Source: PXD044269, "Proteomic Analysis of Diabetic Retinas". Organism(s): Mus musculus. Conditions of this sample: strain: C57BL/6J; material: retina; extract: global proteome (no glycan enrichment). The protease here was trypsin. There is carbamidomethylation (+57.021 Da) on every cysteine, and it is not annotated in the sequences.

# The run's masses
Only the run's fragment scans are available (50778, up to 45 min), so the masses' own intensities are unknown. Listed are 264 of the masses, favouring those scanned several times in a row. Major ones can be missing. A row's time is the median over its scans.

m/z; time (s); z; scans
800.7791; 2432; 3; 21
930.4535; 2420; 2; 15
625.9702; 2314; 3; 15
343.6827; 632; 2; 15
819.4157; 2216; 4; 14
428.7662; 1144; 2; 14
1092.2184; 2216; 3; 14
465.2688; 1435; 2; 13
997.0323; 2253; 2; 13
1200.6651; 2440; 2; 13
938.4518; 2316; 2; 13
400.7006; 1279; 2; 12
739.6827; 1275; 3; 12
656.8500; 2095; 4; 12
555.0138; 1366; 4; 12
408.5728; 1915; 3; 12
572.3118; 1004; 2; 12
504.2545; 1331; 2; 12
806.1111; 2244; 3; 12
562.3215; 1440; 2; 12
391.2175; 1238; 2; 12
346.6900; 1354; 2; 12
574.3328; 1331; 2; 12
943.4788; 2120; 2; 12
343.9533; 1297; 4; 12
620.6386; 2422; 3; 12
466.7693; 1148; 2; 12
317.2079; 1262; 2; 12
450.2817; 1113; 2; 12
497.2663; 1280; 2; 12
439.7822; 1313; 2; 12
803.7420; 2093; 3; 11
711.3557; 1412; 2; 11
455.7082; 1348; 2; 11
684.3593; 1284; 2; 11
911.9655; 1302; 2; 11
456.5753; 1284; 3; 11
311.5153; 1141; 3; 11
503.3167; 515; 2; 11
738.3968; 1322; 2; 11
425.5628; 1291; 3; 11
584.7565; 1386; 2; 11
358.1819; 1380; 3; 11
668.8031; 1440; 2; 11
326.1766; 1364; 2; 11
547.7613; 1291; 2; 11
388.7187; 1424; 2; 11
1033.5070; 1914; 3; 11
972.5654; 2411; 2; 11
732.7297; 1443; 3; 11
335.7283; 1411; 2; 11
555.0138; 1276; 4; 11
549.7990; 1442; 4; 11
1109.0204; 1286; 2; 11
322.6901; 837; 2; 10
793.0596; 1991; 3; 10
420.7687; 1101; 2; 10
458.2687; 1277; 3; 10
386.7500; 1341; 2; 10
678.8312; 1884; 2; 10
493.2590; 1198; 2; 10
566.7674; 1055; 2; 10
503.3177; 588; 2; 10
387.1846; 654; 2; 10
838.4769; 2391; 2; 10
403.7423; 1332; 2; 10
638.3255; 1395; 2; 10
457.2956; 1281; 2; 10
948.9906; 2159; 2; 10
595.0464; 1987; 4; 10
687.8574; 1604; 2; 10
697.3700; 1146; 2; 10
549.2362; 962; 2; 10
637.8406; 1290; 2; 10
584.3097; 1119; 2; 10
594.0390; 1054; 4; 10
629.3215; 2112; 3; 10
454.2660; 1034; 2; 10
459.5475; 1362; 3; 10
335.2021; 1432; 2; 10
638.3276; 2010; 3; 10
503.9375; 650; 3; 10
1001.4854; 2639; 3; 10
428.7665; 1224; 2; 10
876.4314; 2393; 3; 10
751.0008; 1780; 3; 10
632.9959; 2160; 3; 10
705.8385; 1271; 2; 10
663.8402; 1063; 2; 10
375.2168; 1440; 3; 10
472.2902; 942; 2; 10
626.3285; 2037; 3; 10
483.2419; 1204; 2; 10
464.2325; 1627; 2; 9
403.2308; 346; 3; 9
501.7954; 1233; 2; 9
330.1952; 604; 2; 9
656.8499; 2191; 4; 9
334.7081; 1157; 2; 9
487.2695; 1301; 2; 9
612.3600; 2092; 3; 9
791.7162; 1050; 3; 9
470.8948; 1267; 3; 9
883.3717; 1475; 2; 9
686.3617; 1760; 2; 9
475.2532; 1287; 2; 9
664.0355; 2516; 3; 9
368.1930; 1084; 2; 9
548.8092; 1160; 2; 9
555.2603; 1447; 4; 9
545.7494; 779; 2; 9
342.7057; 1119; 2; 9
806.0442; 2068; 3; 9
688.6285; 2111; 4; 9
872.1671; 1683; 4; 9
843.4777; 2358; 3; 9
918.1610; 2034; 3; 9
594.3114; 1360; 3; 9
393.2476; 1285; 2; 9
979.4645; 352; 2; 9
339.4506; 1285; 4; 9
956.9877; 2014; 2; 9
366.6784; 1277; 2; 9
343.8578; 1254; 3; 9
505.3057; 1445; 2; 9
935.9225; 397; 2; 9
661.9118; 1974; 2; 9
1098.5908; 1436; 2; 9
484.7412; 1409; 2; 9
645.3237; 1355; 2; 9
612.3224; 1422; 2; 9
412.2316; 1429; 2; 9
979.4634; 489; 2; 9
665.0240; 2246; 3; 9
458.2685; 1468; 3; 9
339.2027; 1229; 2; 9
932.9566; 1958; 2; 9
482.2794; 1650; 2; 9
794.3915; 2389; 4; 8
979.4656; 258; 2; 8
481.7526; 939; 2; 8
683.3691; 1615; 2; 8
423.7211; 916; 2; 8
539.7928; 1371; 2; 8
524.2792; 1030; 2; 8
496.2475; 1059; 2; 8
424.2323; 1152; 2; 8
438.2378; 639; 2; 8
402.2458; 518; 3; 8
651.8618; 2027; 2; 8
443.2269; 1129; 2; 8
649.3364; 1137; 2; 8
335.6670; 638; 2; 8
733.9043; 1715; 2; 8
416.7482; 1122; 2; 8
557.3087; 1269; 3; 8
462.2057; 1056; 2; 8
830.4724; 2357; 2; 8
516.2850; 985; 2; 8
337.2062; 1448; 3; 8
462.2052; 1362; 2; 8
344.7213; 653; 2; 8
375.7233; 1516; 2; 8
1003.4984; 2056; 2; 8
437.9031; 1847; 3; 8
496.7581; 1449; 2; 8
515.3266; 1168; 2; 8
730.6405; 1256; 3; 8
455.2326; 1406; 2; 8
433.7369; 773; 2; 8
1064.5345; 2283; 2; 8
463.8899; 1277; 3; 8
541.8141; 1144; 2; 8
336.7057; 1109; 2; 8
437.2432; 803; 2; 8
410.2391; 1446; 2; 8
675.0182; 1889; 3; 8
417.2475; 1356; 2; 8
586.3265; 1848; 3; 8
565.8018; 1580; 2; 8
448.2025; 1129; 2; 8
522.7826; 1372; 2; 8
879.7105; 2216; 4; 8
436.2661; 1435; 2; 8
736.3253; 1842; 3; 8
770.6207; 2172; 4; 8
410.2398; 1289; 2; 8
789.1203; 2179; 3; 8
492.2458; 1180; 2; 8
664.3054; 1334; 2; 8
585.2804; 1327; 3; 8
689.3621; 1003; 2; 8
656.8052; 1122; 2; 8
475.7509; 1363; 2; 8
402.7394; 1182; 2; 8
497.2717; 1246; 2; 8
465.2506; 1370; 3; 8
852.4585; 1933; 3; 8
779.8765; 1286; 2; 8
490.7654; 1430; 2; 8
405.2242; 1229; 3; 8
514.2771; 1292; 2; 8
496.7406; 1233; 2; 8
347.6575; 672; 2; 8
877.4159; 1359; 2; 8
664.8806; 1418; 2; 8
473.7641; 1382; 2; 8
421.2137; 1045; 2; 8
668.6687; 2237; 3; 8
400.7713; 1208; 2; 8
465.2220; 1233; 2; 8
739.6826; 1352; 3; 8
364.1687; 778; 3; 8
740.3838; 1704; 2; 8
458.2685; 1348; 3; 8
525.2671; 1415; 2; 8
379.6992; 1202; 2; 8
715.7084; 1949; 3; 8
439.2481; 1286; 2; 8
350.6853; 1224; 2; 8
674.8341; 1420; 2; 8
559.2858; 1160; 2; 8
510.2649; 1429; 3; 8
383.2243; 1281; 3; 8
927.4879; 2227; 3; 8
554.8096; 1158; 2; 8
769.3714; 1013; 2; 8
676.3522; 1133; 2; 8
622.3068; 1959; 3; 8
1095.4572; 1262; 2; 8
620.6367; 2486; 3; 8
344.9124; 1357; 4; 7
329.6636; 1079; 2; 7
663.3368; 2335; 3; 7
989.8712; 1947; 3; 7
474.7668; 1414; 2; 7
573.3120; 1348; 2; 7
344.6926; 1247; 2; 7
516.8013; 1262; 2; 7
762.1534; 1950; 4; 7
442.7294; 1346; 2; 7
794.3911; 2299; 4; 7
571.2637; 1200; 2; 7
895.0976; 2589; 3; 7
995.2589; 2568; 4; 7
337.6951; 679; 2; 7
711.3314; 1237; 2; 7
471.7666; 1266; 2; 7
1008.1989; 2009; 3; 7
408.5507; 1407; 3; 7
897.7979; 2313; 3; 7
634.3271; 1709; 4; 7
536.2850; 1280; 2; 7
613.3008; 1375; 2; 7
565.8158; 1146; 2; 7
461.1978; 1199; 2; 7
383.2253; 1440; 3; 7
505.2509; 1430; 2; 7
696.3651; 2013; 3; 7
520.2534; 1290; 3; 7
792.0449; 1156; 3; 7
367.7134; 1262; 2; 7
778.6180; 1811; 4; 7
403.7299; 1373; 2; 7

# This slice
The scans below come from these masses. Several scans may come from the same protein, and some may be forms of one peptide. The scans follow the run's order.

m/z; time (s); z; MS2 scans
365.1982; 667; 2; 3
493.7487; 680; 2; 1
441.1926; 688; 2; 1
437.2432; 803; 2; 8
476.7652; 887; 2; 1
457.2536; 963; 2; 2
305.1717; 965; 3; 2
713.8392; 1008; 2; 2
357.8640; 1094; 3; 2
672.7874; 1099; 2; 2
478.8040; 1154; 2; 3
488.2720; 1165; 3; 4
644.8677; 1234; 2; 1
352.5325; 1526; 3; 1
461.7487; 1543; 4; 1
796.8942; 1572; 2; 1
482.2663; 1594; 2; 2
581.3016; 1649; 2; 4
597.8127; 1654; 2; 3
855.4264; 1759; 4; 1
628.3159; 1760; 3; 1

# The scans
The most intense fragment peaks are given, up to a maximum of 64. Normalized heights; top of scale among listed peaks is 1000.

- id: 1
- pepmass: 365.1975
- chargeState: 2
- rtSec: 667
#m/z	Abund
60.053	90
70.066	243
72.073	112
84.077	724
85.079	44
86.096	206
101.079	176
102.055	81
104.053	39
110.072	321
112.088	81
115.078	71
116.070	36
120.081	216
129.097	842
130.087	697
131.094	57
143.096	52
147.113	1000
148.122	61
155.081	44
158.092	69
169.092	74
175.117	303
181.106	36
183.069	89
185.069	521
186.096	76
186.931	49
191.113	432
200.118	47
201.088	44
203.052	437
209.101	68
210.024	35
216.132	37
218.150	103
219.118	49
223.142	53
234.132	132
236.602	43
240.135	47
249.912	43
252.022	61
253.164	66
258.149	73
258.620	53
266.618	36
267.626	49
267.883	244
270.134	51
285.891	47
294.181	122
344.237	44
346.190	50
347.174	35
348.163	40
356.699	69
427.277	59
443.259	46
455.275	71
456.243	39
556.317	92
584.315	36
First choice: unassigned

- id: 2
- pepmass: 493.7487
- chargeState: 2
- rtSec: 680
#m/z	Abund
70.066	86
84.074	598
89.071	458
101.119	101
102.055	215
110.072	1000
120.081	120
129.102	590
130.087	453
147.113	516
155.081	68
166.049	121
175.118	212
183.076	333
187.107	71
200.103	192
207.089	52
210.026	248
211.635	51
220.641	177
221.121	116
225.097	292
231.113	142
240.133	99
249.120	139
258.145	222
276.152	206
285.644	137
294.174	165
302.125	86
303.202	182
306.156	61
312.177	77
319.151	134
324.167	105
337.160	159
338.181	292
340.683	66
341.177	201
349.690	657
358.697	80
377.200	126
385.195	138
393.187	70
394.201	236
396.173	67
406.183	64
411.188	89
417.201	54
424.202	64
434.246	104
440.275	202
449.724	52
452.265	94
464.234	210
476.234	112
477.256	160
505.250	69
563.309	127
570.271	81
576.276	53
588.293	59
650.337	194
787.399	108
First choice: AQHSVSTEK
Confidence in the match: firm
Peak annotations:
  147.113 y1
  276.152 y2
  377.200 y3
  464.234 y4
  563.309 y5
  650.337 y6
  787.399 y7
  394.201 y7++
  200.103 b2
  337.160 b3
  424.202 b4
  129.102 y1-H2O
  130.087 y1-NH3
  258.145 y2-H2O
  385.195 y7-H2O++
  449.724 y8-NH3++
  183.076 b2-NH3
  319.151 b3-H2O
  406.183 b4-H2O
  505.250 b5-H2O
  306.156 internal HSV-H2O
  324.167 internal HSV
  417.201 internal VSTE
  102.055 imm(E)
  110.072 imm(H)

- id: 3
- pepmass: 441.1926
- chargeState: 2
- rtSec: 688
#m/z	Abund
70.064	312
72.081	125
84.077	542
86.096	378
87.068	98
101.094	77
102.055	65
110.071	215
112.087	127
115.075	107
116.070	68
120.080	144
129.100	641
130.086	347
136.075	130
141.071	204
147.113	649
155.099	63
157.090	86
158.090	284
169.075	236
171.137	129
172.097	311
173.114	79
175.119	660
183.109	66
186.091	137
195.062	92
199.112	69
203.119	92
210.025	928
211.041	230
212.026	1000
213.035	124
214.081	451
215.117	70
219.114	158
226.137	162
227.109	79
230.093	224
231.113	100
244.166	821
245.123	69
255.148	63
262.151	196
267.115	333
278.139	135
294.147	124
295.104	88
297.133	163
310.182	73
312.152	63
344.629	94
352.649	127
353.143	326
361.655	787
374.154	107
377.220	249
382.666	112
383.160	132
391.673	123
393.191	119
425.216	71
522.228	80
First choice: ANSSEMSR
Confidence in the match: good
Peak annotations:
  175.119 y1
  262.151 y2
  393.191 y3
  158.090 a2
  245.123 a3
  102.055 imm(E)
  112.087 imm(R-NH3)

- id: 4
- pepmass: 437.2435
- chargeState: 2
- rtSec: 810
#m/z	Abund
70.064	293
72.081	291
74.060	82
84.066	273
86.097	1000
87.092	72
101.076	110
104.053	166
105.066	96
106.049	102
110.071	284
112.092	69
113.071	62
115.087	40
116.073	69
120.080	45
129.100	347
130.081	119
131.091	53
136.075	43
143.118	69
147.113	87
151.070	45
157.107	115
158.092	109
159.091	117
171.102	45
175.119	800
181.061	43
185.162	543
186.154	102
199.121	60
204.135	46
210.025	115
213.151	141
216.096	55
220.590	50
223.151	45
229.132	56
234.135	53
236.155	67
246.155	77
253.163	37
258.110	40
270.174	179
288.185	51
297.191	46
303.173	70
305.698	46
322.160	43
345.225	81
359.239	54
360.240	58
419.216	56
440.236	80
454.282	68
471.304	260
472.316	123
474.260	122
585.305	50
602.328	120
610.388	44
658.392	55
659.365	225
First choice: TGLQEVAR
Confidence in the match: firm
Peak annotations:
  175.119 y1
  246.155 y2
  345.225 y3
  474.260 y4
  602.328 y5
  157.107 y1-H2O
  158.092 y1-NH3
  229.132 y2-NH3
  585.305 y5-NH3
  74.060 a1
  72.081 imm(V)
  86.097 imm(L/I)

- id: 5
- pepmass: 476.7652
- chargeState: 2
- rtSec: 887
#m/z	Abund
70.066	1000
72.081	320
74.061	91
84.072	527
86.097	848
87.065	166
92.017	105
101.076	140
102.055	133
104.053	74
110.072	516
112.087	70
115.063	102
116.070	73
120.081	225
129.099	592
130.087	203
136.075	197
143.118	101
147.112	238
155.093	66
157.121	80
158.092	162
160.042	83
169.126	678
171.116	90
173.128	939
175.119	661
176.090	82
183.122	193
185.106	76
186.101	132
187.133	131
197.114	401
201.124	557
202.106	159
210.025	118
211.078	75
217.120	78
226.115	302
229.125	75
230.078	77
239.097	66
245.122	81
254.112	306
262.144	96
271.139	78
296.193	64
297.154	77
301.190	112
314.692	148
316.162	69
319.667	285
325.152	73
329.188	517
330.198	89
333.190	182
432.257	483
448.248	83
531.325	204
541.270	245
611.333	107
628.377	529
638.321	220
First choice: [-17.0265]-QAAAPVVSAR
Confidence in the match: firm
Peak annotations:
  175.119 y1
  333.190 y3
  432.257 y4
  531.325 y5
  628.377 y6
  314.692 y6++
  254.112 b3
  325.152 b4
  158.092 y1-NH3
  316.162 y3-NH3
  226.115 a3
  297.154 a4
  70.066 imm(P)
  72.081 imm(V)
  112.087 imm(R-NH3)

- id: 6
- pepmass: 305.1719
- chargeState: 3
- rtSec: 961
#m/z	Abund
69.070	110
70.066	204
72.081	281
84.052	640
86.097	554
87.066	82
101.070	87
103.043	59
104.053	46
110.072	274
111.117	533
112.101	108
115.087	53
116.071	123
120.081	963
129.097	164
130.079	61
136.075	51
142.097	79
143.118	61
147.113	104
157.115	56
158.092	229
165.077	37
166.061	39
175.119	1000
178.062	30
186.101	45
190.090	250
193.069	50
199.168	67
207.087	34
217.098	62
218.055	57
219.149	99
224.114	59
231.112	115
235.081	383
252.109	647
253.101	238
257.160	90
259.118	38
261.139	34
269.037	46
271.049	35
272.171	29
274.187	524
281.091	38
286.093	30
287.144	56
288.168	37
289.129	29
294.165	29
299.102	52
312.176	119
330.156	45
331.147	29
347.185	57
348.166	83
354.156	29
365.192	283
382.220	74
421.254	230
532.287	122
First choice: NHLQFVR
Confidence in the match: firm
Peak annotations:
  175.119 y1
  274.187 y2
  421.254 y3
  252.109 b2
  365.192 b3
  158.092 y1-NH3
  257.160 y2-NH3
  532.287 y4-NH3
  235.081 b2-NH3
  347.185 b3-H2O
  348.166 b3-NH3
  224.114 a2
  72.081 imm(V)
  86.097 imm(L/I)
  101.070 imm(Q)
  110.072 imm(H)
  120.081 imm(F)

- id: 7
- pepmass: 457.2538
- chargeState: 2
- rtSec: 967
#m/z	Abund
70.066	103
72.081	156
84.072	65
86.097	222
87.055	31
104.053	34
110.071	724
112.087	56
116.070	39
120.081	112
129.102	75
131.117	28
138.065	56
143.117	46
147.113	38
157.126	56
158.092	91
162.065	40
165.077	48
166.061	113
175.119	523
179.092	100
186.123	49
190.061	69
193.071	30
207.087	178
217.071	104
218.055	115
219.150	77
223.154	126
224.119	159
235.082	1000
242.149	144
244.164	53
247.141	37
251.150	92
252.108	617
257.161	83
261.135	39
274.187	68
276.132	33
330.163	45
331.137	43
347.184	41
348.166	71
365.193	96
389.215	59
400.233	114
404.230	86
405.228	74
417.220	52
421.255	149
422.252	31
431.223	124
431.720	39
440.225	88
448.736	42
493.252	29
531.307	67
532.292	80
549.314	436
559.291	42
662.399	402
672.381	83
Same neutral mass as scan 6, in a different charge state and at about the same time. Shared peaks include that scan's b2, b3, y1, y2 and y3.
First choice: NHLQFVR
Confidence in the match: firm
Peak annotations:
  175.119 y1
  274.187 y2
  421.255 y3
  549.314 y4
  662.399 y5
  400.233 y6++
  252.108 b2
  365.193 b3
  493.252 b4
  158.092 y1-NH3
  257.161 y2-NH3
  404.230 y3-NH3
  531.307 y4-H2O
  532.292 y4-NH3
  235.082 b2-NH3
  347.184 b3-H2O
  348.166 b3-NH3
  87.055 a1
  448.736 prec-NH3++
  223.154 internal HL-CO
  242.149 internal LQ
  251.150 internal HL
  276.132 internal QF
  389.215 internal LQF
  72.081 imm(V)
  86.097 imm(L/I)
  110.071 imm(H)
  112.087 imm(R-NH3)
  120.081 imm(F)

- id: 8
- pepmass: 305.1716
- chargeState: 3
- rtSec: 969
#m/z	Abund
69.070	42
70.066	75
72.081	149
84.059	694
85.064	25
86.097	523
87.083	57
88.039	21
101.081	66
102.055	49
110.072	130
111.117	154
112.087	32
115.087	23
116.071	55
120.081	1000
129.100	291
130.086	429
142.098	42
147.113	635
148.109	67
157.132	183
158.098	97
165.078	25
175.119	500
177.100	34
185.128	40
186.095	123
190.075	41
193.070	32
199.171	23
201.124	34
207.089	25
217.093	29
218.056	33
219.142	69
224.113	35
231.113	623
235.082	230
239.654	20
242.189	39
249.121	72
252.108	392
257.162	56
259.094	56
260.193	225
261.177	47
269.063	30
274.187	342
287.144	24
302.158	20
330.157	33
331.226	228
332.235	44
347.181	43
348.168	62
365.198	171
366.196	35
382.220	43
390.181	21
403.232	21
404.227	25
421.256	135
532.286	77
The same neutral mass as scan 7, at another charge and at about the same time. Shared peaks include scan 7's b2, y1, y2 and y3.
First choice: NHLQFVR
Confidence in the match: firm
Peak annotations:
  175.119 y1
  274.187 y2
  421.256 y3
  252.108 b2
  257.162 y2-NH3
  404.227 y3-NH3
  532.286 y4-NH3
  235.082 b2-NH3
  347.181 b3-H2O
  348.168 b3-NH3
  224.113 a2
  72.081 imm(V)
  86.097 imm(L/I)
  110.072 imm(H)
  112.087 imm(R-NH3)
  120.081 imm(F)

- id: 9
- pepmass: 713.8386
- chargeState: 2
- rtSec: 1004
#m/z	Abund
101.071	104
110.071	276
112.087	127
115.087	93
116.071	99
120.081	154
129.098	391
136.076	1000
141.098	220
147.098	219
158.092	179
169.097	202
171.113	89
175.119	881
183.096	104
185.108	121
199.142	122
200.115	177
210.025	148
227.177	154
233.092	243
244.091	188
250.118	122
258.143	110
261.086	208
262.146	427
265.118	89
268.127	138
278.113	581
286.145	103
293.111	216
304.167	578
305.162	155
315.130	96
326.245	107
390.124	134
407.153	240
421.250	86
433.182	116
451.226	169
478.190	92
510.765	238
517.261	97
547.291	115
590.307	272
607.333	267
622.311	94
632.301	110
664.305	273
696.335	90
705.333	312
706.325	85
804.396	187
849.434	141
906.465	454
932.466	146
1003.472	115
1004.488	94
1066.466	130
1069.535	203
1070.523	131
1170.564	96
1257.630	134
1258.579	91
First choice: YNEAQVDFRER
Confidence in the match: firm
Peak annotations:
  175.119 y1
  304.167 y2
  607.333 y4
  510.765 y8++
  632.301 y10++
  278.113 b2
  407.153 b3
  478.190 b4
  705.333 b6
  158.092 y1-NH3
  590.307 y4-NH3
  804.396 y6-NH3
  932.466 y7-NH3
  261.086 b2-NH3
  390.124 b3-NH3
  250.118 a2
  244.091 internal NE
  315.130 internal NEA
  101.071 imm(Q)
  112.087 imm(R-NH3)
  120.081 imm(F)
  136.076 imm(Y)

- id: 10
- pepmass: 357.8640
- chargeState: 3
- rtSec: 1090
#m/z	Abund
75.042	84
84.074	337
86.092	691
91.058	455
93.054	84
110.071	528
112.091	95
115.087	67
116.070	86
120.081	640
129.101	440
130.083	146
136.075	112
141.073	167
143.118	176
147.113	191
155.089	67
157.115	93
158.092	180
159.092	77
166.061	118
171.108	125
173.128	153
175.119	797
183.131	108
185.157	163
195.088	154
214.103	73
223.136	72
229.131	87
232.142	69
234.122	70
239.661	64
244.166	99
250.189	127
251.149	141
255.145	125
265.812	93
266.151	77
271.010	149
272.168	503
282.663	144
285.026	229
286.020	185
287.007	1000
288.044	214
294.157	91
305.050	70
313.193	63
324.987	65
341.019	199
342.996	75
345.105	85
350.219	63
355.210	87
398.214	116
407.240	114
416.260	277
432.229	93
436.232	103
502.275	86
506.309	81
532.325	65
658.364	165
First choice: VIHGVFM[+15.9949]PR
Confidence in the match: firm
Peak annotations:
  175.119 y1
  272.168 y2
  350.219 b3
  407.240 b4
  506.309 b5
  158.092 y1-NH3
  255.145 y2-NH3
  355.210 y3-CH4SO
  502.275 y4-CH4SO
  658.364 y6-CH4SO
  294.157 internal HGV
  110.071 imm(H)
  120.081 imm(F)

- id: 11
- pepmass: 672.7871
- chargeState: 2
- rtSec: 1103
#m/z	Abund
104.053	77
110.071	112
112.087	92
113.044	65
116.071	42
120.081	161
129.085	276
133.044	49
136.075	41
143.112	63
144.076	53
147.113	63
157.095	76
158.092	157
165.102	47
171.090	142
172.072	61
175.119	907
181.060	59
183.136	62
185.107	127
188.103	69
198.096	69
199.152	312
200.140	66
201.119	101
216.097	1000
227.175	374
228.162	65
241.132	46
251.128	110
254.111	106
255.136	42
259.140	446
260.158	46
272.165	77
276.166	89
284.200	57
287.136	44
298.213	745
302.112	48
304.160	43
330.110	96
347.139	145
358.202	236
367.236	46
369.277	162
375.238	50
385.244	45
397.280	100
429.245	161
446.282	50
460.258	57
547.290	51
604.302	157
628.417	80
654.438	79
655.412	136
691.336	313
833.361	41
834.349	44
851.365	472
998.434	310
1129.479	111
First choice: TNMFCSGSGVER
Confidence in the match: firm
Peak annotations:
  175.119 y1
  304.160 y2
  460.258 y4
  547.290 y5
  604.302 y6
  691.336 y7
  851.365 y8
  998.434 y9
  1129.479 y10
  216.097 b2
  347.139 b3
  158.092 y1-NH3
  287.136 y2-NH3
  833.361 y8-H2O
  834.349 y8-NH3
  330.110 b3-NH3
  188.103 a2
  157.095 internal GV
  104.053 imm(M)
  112.087 imm(R-NH3)
  120.081 imm(F)
  133.044 imm(C(cam))

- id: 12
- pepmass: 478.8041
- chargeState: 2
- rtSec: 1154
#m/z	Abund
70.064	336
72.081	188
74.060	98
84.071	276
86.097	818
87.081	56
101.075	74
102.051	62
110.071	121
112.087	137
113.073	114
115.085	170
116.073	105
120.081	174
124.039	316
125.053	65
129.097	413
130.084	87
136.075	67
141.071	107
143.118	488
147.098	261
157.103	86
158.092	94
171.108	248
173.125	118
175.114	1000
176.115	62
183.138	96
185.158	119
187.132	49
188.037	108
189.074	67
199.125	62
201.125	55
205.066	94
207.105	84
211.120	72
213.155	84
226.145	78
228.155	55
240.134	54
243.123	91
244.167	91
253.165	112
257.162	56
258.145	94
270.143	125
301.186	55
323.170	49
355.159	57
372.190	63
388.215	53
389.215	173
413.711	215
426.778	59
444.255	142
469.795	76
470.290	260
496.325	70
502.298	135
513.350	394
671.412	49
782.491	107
First choice: RSLSPKLR
Confidence in the match: speculative
Peak annotations:
  513.350 y4
  444.255 b4
  782.491 b7
  158.092 y1-NH3
  496.325 y4-NH3
  469.795 prec-H2O++
  470.290 prec-NH3++
  70.064 imm(P)
  86.097 imm(L/I)
  112.087 imm(R-NH3)

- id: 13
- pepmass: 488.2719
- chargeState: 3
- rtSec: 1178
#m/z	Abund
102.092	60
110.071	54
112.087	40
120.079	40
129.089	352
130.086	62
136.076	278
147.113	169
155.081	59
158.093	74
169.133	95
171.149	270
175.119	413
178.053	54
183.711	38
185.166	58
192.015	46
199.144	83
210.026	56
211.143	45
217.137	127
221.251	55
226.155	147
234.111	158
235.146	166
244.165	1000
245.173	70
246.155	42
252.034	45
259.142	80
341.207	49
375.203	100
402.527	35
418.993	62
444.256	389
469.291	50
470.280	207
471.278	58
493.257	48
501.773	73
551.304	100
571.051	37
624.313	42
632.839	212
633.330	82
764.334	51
First choice: VVYVDGKEEIRR
Confidence in the match: firm
Peak annotations:
  175.119 y1
  444.256 y7++
  501.773 y8++
  551.304 y9++
  632.839 y10++
  199.144 b2
  633.330 b6
  158.093 y1-NH3
  493.257 y8-NH3++
  171.149 a2
  112.087 imm(R-NH3)
  136.076 imm(Y)

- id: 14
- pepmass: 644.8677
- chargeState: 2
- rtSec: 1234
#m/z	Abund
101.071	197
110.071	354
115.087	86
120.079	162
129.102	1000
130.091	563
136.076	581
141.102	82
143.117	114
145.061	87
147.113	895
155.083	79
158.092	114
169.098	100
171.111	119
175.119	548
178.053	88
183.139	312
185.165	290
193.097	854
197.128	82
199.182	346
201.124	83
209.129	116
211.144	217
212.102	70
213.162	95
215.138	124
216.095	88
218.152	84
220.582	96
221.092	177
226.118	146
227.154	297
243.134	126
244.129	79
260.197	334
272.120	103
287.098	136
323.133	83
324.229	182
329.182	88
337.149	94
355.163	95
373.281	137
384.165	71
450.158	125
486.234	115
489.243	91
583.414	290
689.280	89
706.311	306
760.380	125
First choice: GYNDKQPILLK
Confidence in the match: firm
Peak annotations:
  147.113 y1
  260.197 y2
  373.281 y3
  583.414 y5
  221.092 b2
  450.158 b4
  706.311 b6
  129.102 y1-H2O
  689.280 b6-NH3
  193.097 a2
  324.229 internal PIL
  486.234 internal NDKQ
  101.071 imm(Q)
  136.076 imm(Y)

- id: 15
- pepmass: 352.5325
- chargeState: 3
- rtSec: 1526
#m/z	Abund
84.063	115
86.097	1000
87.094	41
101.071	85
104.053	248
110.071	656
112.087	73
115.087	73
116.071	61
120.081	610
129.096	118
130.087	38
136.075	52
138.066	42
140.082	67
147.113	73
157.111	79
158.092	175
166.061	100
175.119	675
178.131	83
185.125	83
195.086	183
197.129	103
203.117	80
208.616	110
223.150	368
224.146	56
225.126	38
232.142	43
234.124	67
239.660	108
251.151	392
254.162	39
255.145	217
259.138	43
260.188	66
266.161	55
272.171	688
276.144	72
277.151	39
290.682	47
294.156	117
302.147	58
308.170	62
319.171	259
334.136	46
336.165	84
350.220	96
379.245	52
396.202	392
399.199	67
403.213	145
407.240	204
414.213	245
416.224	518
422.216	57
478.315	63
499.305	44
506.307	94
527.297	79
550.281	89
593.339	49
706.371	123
Compared with scan 10, this peptide measures about 15.99 Da lighter. The peaks in common include scan 10's b3, b4, b5, y1 and y2.
First choice: VIHGVFMPR
Confidence in the match: firm
Peak annotations:
  175.119 y1
  272.171 y2
  403.213 y3
  550.281 y4
  706.371 y6
  422.216 y7++
  350.220 b3
  407.240 b4
  506.307 b5
  158.092 y1-NH3
  254.162 y2-H2O
  255.145 y2-NH3
  379.245 a4
  478.315 a5
  195.086 internal HG
  251.151 internal IH
  294.156 internal HGV
  308.170 internal IHG
  86.097 imm(L/I)
  104.053 imm(M)
  110.071 imm(H)
  112.087 imm(R-NH3)
  120.081 imm(F)

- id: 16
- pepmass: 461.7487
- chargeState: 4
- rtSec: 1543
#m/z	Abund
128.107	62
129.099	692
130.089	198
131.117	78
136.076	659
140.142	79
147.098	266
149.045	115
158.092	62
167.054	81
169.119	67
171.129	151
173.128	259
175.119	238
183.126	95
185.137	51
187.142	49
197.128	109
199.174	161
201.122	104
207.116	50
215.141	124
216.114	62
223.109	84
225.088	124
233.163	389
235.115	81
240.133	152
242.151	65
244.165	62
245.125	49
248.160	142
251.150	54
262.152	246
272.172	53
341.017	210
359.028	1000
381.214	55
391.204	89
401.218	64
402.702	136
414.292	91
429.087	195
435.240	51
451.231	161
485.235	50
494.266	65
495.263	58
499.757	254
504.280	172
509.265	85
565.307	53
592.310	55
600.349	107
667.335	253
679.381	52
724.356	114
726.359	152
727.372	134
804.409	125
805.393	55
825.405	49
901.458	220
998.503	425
First choice: FIIQSEKPPHYLESR
Confidence in the match: firm
Peak annotations:
  175.119 y1
  262.152 y2
  504.280 y4
  667.335 y5
  804.409 y6
  402.702 y6++
  901.458 y7
  451.231 y7++
  998.503 y8
  499.757 y8++
  158.092 y1-NH3
  245.125 y2-NH3
  233.163 a2
  136.076 imm(Y)

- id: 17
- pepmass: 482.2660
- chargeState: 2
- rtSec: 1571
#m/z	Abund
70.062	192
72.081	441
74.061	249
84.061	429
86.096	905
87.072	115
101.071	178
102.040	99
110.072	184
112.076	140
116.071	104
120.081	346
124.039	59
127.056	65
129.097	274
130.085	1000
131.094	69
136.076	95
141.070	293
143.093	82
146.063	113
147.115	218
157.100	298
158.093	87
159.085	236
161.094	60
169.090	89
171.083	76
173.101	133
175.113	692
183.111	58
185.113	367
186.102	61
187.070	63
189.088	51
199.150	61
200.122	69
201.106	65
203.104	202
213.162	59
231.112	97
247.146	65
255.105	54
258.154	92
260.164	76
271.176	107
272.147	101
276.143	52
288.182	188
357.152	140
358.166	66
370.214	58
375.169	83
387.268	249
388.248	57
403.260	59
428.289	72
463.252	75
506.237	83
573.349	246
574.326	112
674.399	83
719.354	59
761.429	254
First choice: TTSTWVLR
Confidence in the match: firm
Peak annotations:
  387.268 y3
  573.349 y4
  674.399 y5
  761.429 y6
  203.104 b2
  158.093 y1-NH3
  271.176 y2-NH3
  74.061 a1
  357.152 internal STW-H2O
  375.169 internal STW
  72.081 imm(V)
  86.096 imm(L/I)

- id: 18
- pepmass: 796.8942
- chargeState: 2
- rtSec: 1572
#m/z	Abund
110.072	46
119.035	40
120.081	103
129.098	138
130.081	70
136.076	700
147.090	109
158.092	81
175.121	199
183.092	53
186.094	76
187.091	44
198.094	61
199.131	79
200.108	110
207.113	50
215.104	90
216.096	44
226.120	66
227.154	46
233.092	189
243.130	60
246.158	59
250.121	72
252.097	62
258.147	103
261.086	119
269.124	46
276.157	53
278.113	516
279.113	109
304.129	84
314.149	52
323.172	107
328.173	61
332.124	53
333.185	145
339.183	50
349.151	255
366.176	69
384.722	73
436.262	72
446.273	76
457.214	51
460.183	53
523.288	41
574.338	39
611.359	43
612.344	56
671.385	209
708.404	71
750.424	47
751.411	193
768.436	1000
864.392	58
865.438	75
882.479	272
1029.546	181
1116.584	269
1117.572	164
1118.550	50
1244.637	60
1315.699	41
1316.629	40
First choice: YNAQSFNPPQLSAR
Confidence in the match: firm
Peak annotations:
  175.121 y1
  246.158 y2
  333.185 y3
  446.273 y4
  574.338 y5
  671.385 y6
  768.436 y7
  384.722 y7++
  882.479 y8
  1029.546 y9
  1116.584 y10
  1244.637 y11
  278.113 b2
  349.151 b3
  158.092 y1-NH3
  750.424 y7-H2O
  751.411 y7-NH3
  261.086 b2-NH3
  332.124 b3-NH3
  460.183 b4-NH3
  250.121 a2
  216.096 internal QS
  226.120 internal PQ
  323.172 internal PPQ
  523.288 internal PPQLS
  120.081 imm(F)
  136.076 imm(Y)

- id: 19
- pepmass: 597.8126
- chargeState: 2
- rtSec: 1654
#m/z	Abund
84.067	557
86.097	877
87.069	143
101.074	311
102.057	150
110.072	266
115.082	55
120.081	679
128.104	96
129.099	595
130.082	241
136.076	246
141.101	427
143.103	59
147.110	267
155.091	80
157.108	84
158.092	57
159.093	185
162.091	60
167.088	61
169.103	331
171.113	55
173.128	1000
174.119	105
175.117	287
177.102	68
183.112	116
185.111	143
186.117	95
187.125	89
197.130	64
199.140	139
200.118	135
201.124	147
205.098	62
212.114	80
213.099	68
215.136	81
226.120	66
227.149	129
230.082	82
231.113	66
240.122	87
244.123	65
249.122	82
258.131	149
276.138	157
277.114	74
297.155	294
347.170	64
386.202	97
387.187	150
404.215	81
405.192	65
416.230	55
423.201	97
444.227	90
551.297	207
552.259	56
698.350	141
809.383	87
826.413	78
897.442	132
First choice: SIPAQFFQEK
Confidence in the match: firm
Peak annotations:
  147.110 y1
  404.215 y3
  698.350 y5
  826.413 y6
  897.442 y7
  201.124 b2
  386.202 y3-H2O
  387.187 y3-NH3
  809.383 y6-NH3
  405.192 y6-NH3++
  183.112 b2-H2O
  173.128 a2
  297.155 internal PAQ
  347.170 internal AQF
  423.201 internal QFF
  444.227 internal PAQF
  86.097 imm(L/I)
  120.081 imm(F)

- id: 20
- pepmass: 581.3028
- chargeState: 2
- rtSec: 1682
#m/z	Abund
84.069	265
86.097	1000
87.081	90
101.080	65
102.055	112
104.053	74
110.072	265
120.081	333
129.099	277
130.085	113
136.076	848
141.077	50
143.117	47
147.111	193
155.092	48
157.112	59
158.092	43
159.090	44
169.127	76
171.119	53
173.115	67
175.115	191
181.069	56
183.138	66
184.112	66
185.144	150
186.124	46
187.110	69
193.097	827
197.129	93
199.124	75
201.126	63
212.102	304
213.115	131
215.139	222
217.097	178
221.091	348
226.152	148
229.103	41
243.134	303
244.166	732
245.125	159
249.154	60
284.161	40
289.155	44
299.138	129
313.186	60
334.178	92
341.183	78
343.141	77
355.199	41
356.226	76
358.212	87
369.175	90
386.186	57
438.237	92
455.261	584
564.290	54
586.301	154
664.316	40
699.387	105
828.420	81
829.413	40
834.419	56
First choice: GYLELMPNPK
Confidence in the match: firm
Peak annotations:
  147.111 y1
  244.166 y2
  358.212 y3
  455.261 y4
  586.301 y5
  699.387 y6
  828.420 y7
  221.091 b2
  334.178 b3
  130.085 y1-NH3
  341.183 y3-NH3
  438.237 y4-NH3
  193.097 a2
  212.102 internal PN
  215.139 internal LE-CO
  243.134 internal LE
  343.141 internal MPN
  86.097 imm(L/I)
  102.055 imm(E)
  104.053 imm(M)
  136.076 imm(Y)

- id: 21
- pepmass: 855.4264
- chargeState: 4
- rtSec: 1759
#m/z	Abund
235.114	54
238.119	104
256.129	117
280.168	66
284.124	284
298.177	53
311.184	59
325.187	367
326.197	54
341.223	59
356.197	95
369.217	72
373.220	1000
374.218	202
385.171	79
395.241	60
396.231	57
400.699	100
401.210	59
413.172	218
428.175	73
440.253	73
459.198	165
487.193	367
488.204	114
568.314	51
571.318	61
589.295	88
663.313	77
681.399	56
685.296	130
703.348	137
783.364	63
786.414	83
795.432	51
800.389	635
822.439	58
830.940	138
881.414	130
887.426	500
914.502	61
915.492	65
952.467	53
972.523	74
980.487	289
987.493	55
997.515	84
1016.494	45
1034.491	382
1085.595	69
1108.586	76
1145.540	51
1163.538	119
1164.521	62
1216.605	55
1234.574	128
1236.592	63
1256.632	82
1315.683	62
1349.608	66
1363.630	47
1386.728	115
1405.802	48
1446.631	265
First choice: DAYHPTPVVKPSLPSALAGAPDAEFSPNTDPTR
Confidence in the match: firm
Peak annotations:
  373.220 y3
  589.295 y5
  703.348 y6
  800.389 y7
  400.699 y7++
  887.426 y8
  1034.491 y9
  1163.538 y10
  1234.574 y11
  1349.608 y12
  487.193 b4
  685.296 b6
  881.414 b8
  980.487 b9
  1108.586 b10
  795.432 b15++
  830.940 b16++
  356.197 y3-NH3
  783.364 y7-NH3
  1016.494 y9-H2O
  1145.540 y10-H2O
  786.414 b15-H2O++
  822.439 b16-NH3++
  914.502 b18-NH3++
  459.198 a4
  238.119 internal PSA-H2O
  256.129 internal PSA
  280.168 internal TPV-H2O
  284.124 internal APD
  298.177 internal TPV
  369.217 internal LPSA
  440.253 internal PSALA

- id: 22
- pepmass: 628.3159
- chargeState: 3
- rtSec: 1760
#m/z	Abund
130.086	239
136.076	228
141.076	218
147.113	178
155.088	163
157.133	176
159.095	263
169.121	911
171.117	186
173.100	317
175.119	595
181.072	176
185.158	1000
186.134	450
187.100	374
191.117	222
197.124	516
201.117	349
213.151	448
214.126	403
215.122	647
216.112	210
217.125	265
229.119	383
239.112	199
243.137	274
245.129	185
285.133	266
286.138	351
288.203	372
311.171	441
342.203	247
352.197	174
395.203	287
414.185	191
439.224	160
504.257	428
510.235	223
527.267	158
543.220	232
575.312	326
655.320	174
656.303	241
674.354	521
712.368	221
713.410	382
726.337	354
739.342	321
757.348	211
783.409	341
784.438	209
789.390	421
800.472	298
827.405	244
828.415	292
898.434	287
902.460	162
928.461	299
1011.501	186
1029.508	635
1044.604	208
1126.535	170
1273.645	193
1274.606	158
First choice: AEPVNVFDIDAHTGEIR
Confidence in the match: good
Peak annotations:
  175.119 y1
  288.203 y2
  575.312 y5
  712.368 y6
  783.409 y7
  898.434 y8
  1126.535 y10
  229.119 y4-NH3++
Probably mixed in: IVEIVDAITTTAQSHQR (3+, m/z 628.01): b3 342.203, y4 527.267, y5 655.320, y7 827.405, y8 928.461, y9 1029.508

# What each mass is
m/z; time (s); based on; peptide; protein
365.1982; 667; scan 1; not assigned; -
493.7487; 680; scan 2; AQHSVSTEK; Phpt1
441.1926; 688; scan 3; ANSSEMSR; Lgsn
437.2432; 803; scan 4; TGLQEVAR; Lgsn
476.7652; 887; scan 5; [-17.0265]-QAAAPVVSAR; Wdr7
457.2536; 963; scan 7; NHLQFVR; Lgsn
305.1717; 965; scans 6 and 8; NHLQFVR; Lgsn
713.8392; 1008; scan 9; YNEAQVDFRER; Stx3
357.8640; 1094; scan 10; VIHGVFM[+15.9949]PR; Lgsn
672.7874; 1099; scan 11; TNMFCSGSGVER; Lgsn
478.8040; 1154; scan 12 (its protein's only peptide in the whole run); RSLSPKLR (only a guess); Prp4k, if the peptide is right (rests on one peptide)
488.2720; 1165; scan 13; VVYVDGKEEIRR; Faim
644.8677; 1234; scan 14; GYNDKQPILLK; a variant or close relative of Ide
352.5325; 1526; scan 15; VIHGVFMPR; Lgsn
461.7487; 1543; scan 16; FIIQSEKPPHYLESR; Ide
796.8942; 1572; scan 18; YNAQSFNPPQLSAR; Lgsn
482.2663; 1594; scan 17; TTSTWVLR; Faim
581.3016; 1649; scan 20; GYLELMPNPK; Lgsn
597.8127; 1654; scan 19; SIPAQFFQEK; Lgsn
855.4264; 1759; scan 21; DAYHPTPVVKPSLPSALAGAPDAEFSPNTDPTR; Lgsn
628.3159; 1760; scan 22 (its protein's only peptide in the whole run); AEPVNVFDIDAHTGEIR; Cdhr1 (rests on one peptide)

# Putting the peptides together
- Scans 3, 4, 6, 7, 8, 10, 11, 15, 18, 19, 20 and 21: 9 peptides of Lengsin (Lgsn, Q8CIX8). These scans cover residues 51-58, 80-126, 137-143, 157-185, 341-348 and 379-390 of its 563 residues.
- Scans 13 and 17: 2 peptides of Fas apoptotic inhibitory molecule 1 (Faim, Q9WUD8). These scans cover residues 31-42 and 96-103 of its 179 residues.
- Scans 14 and 16: 2 peptides of Insulin-degrading enzyme (Ide, Q9JHR7) or of its close relatives.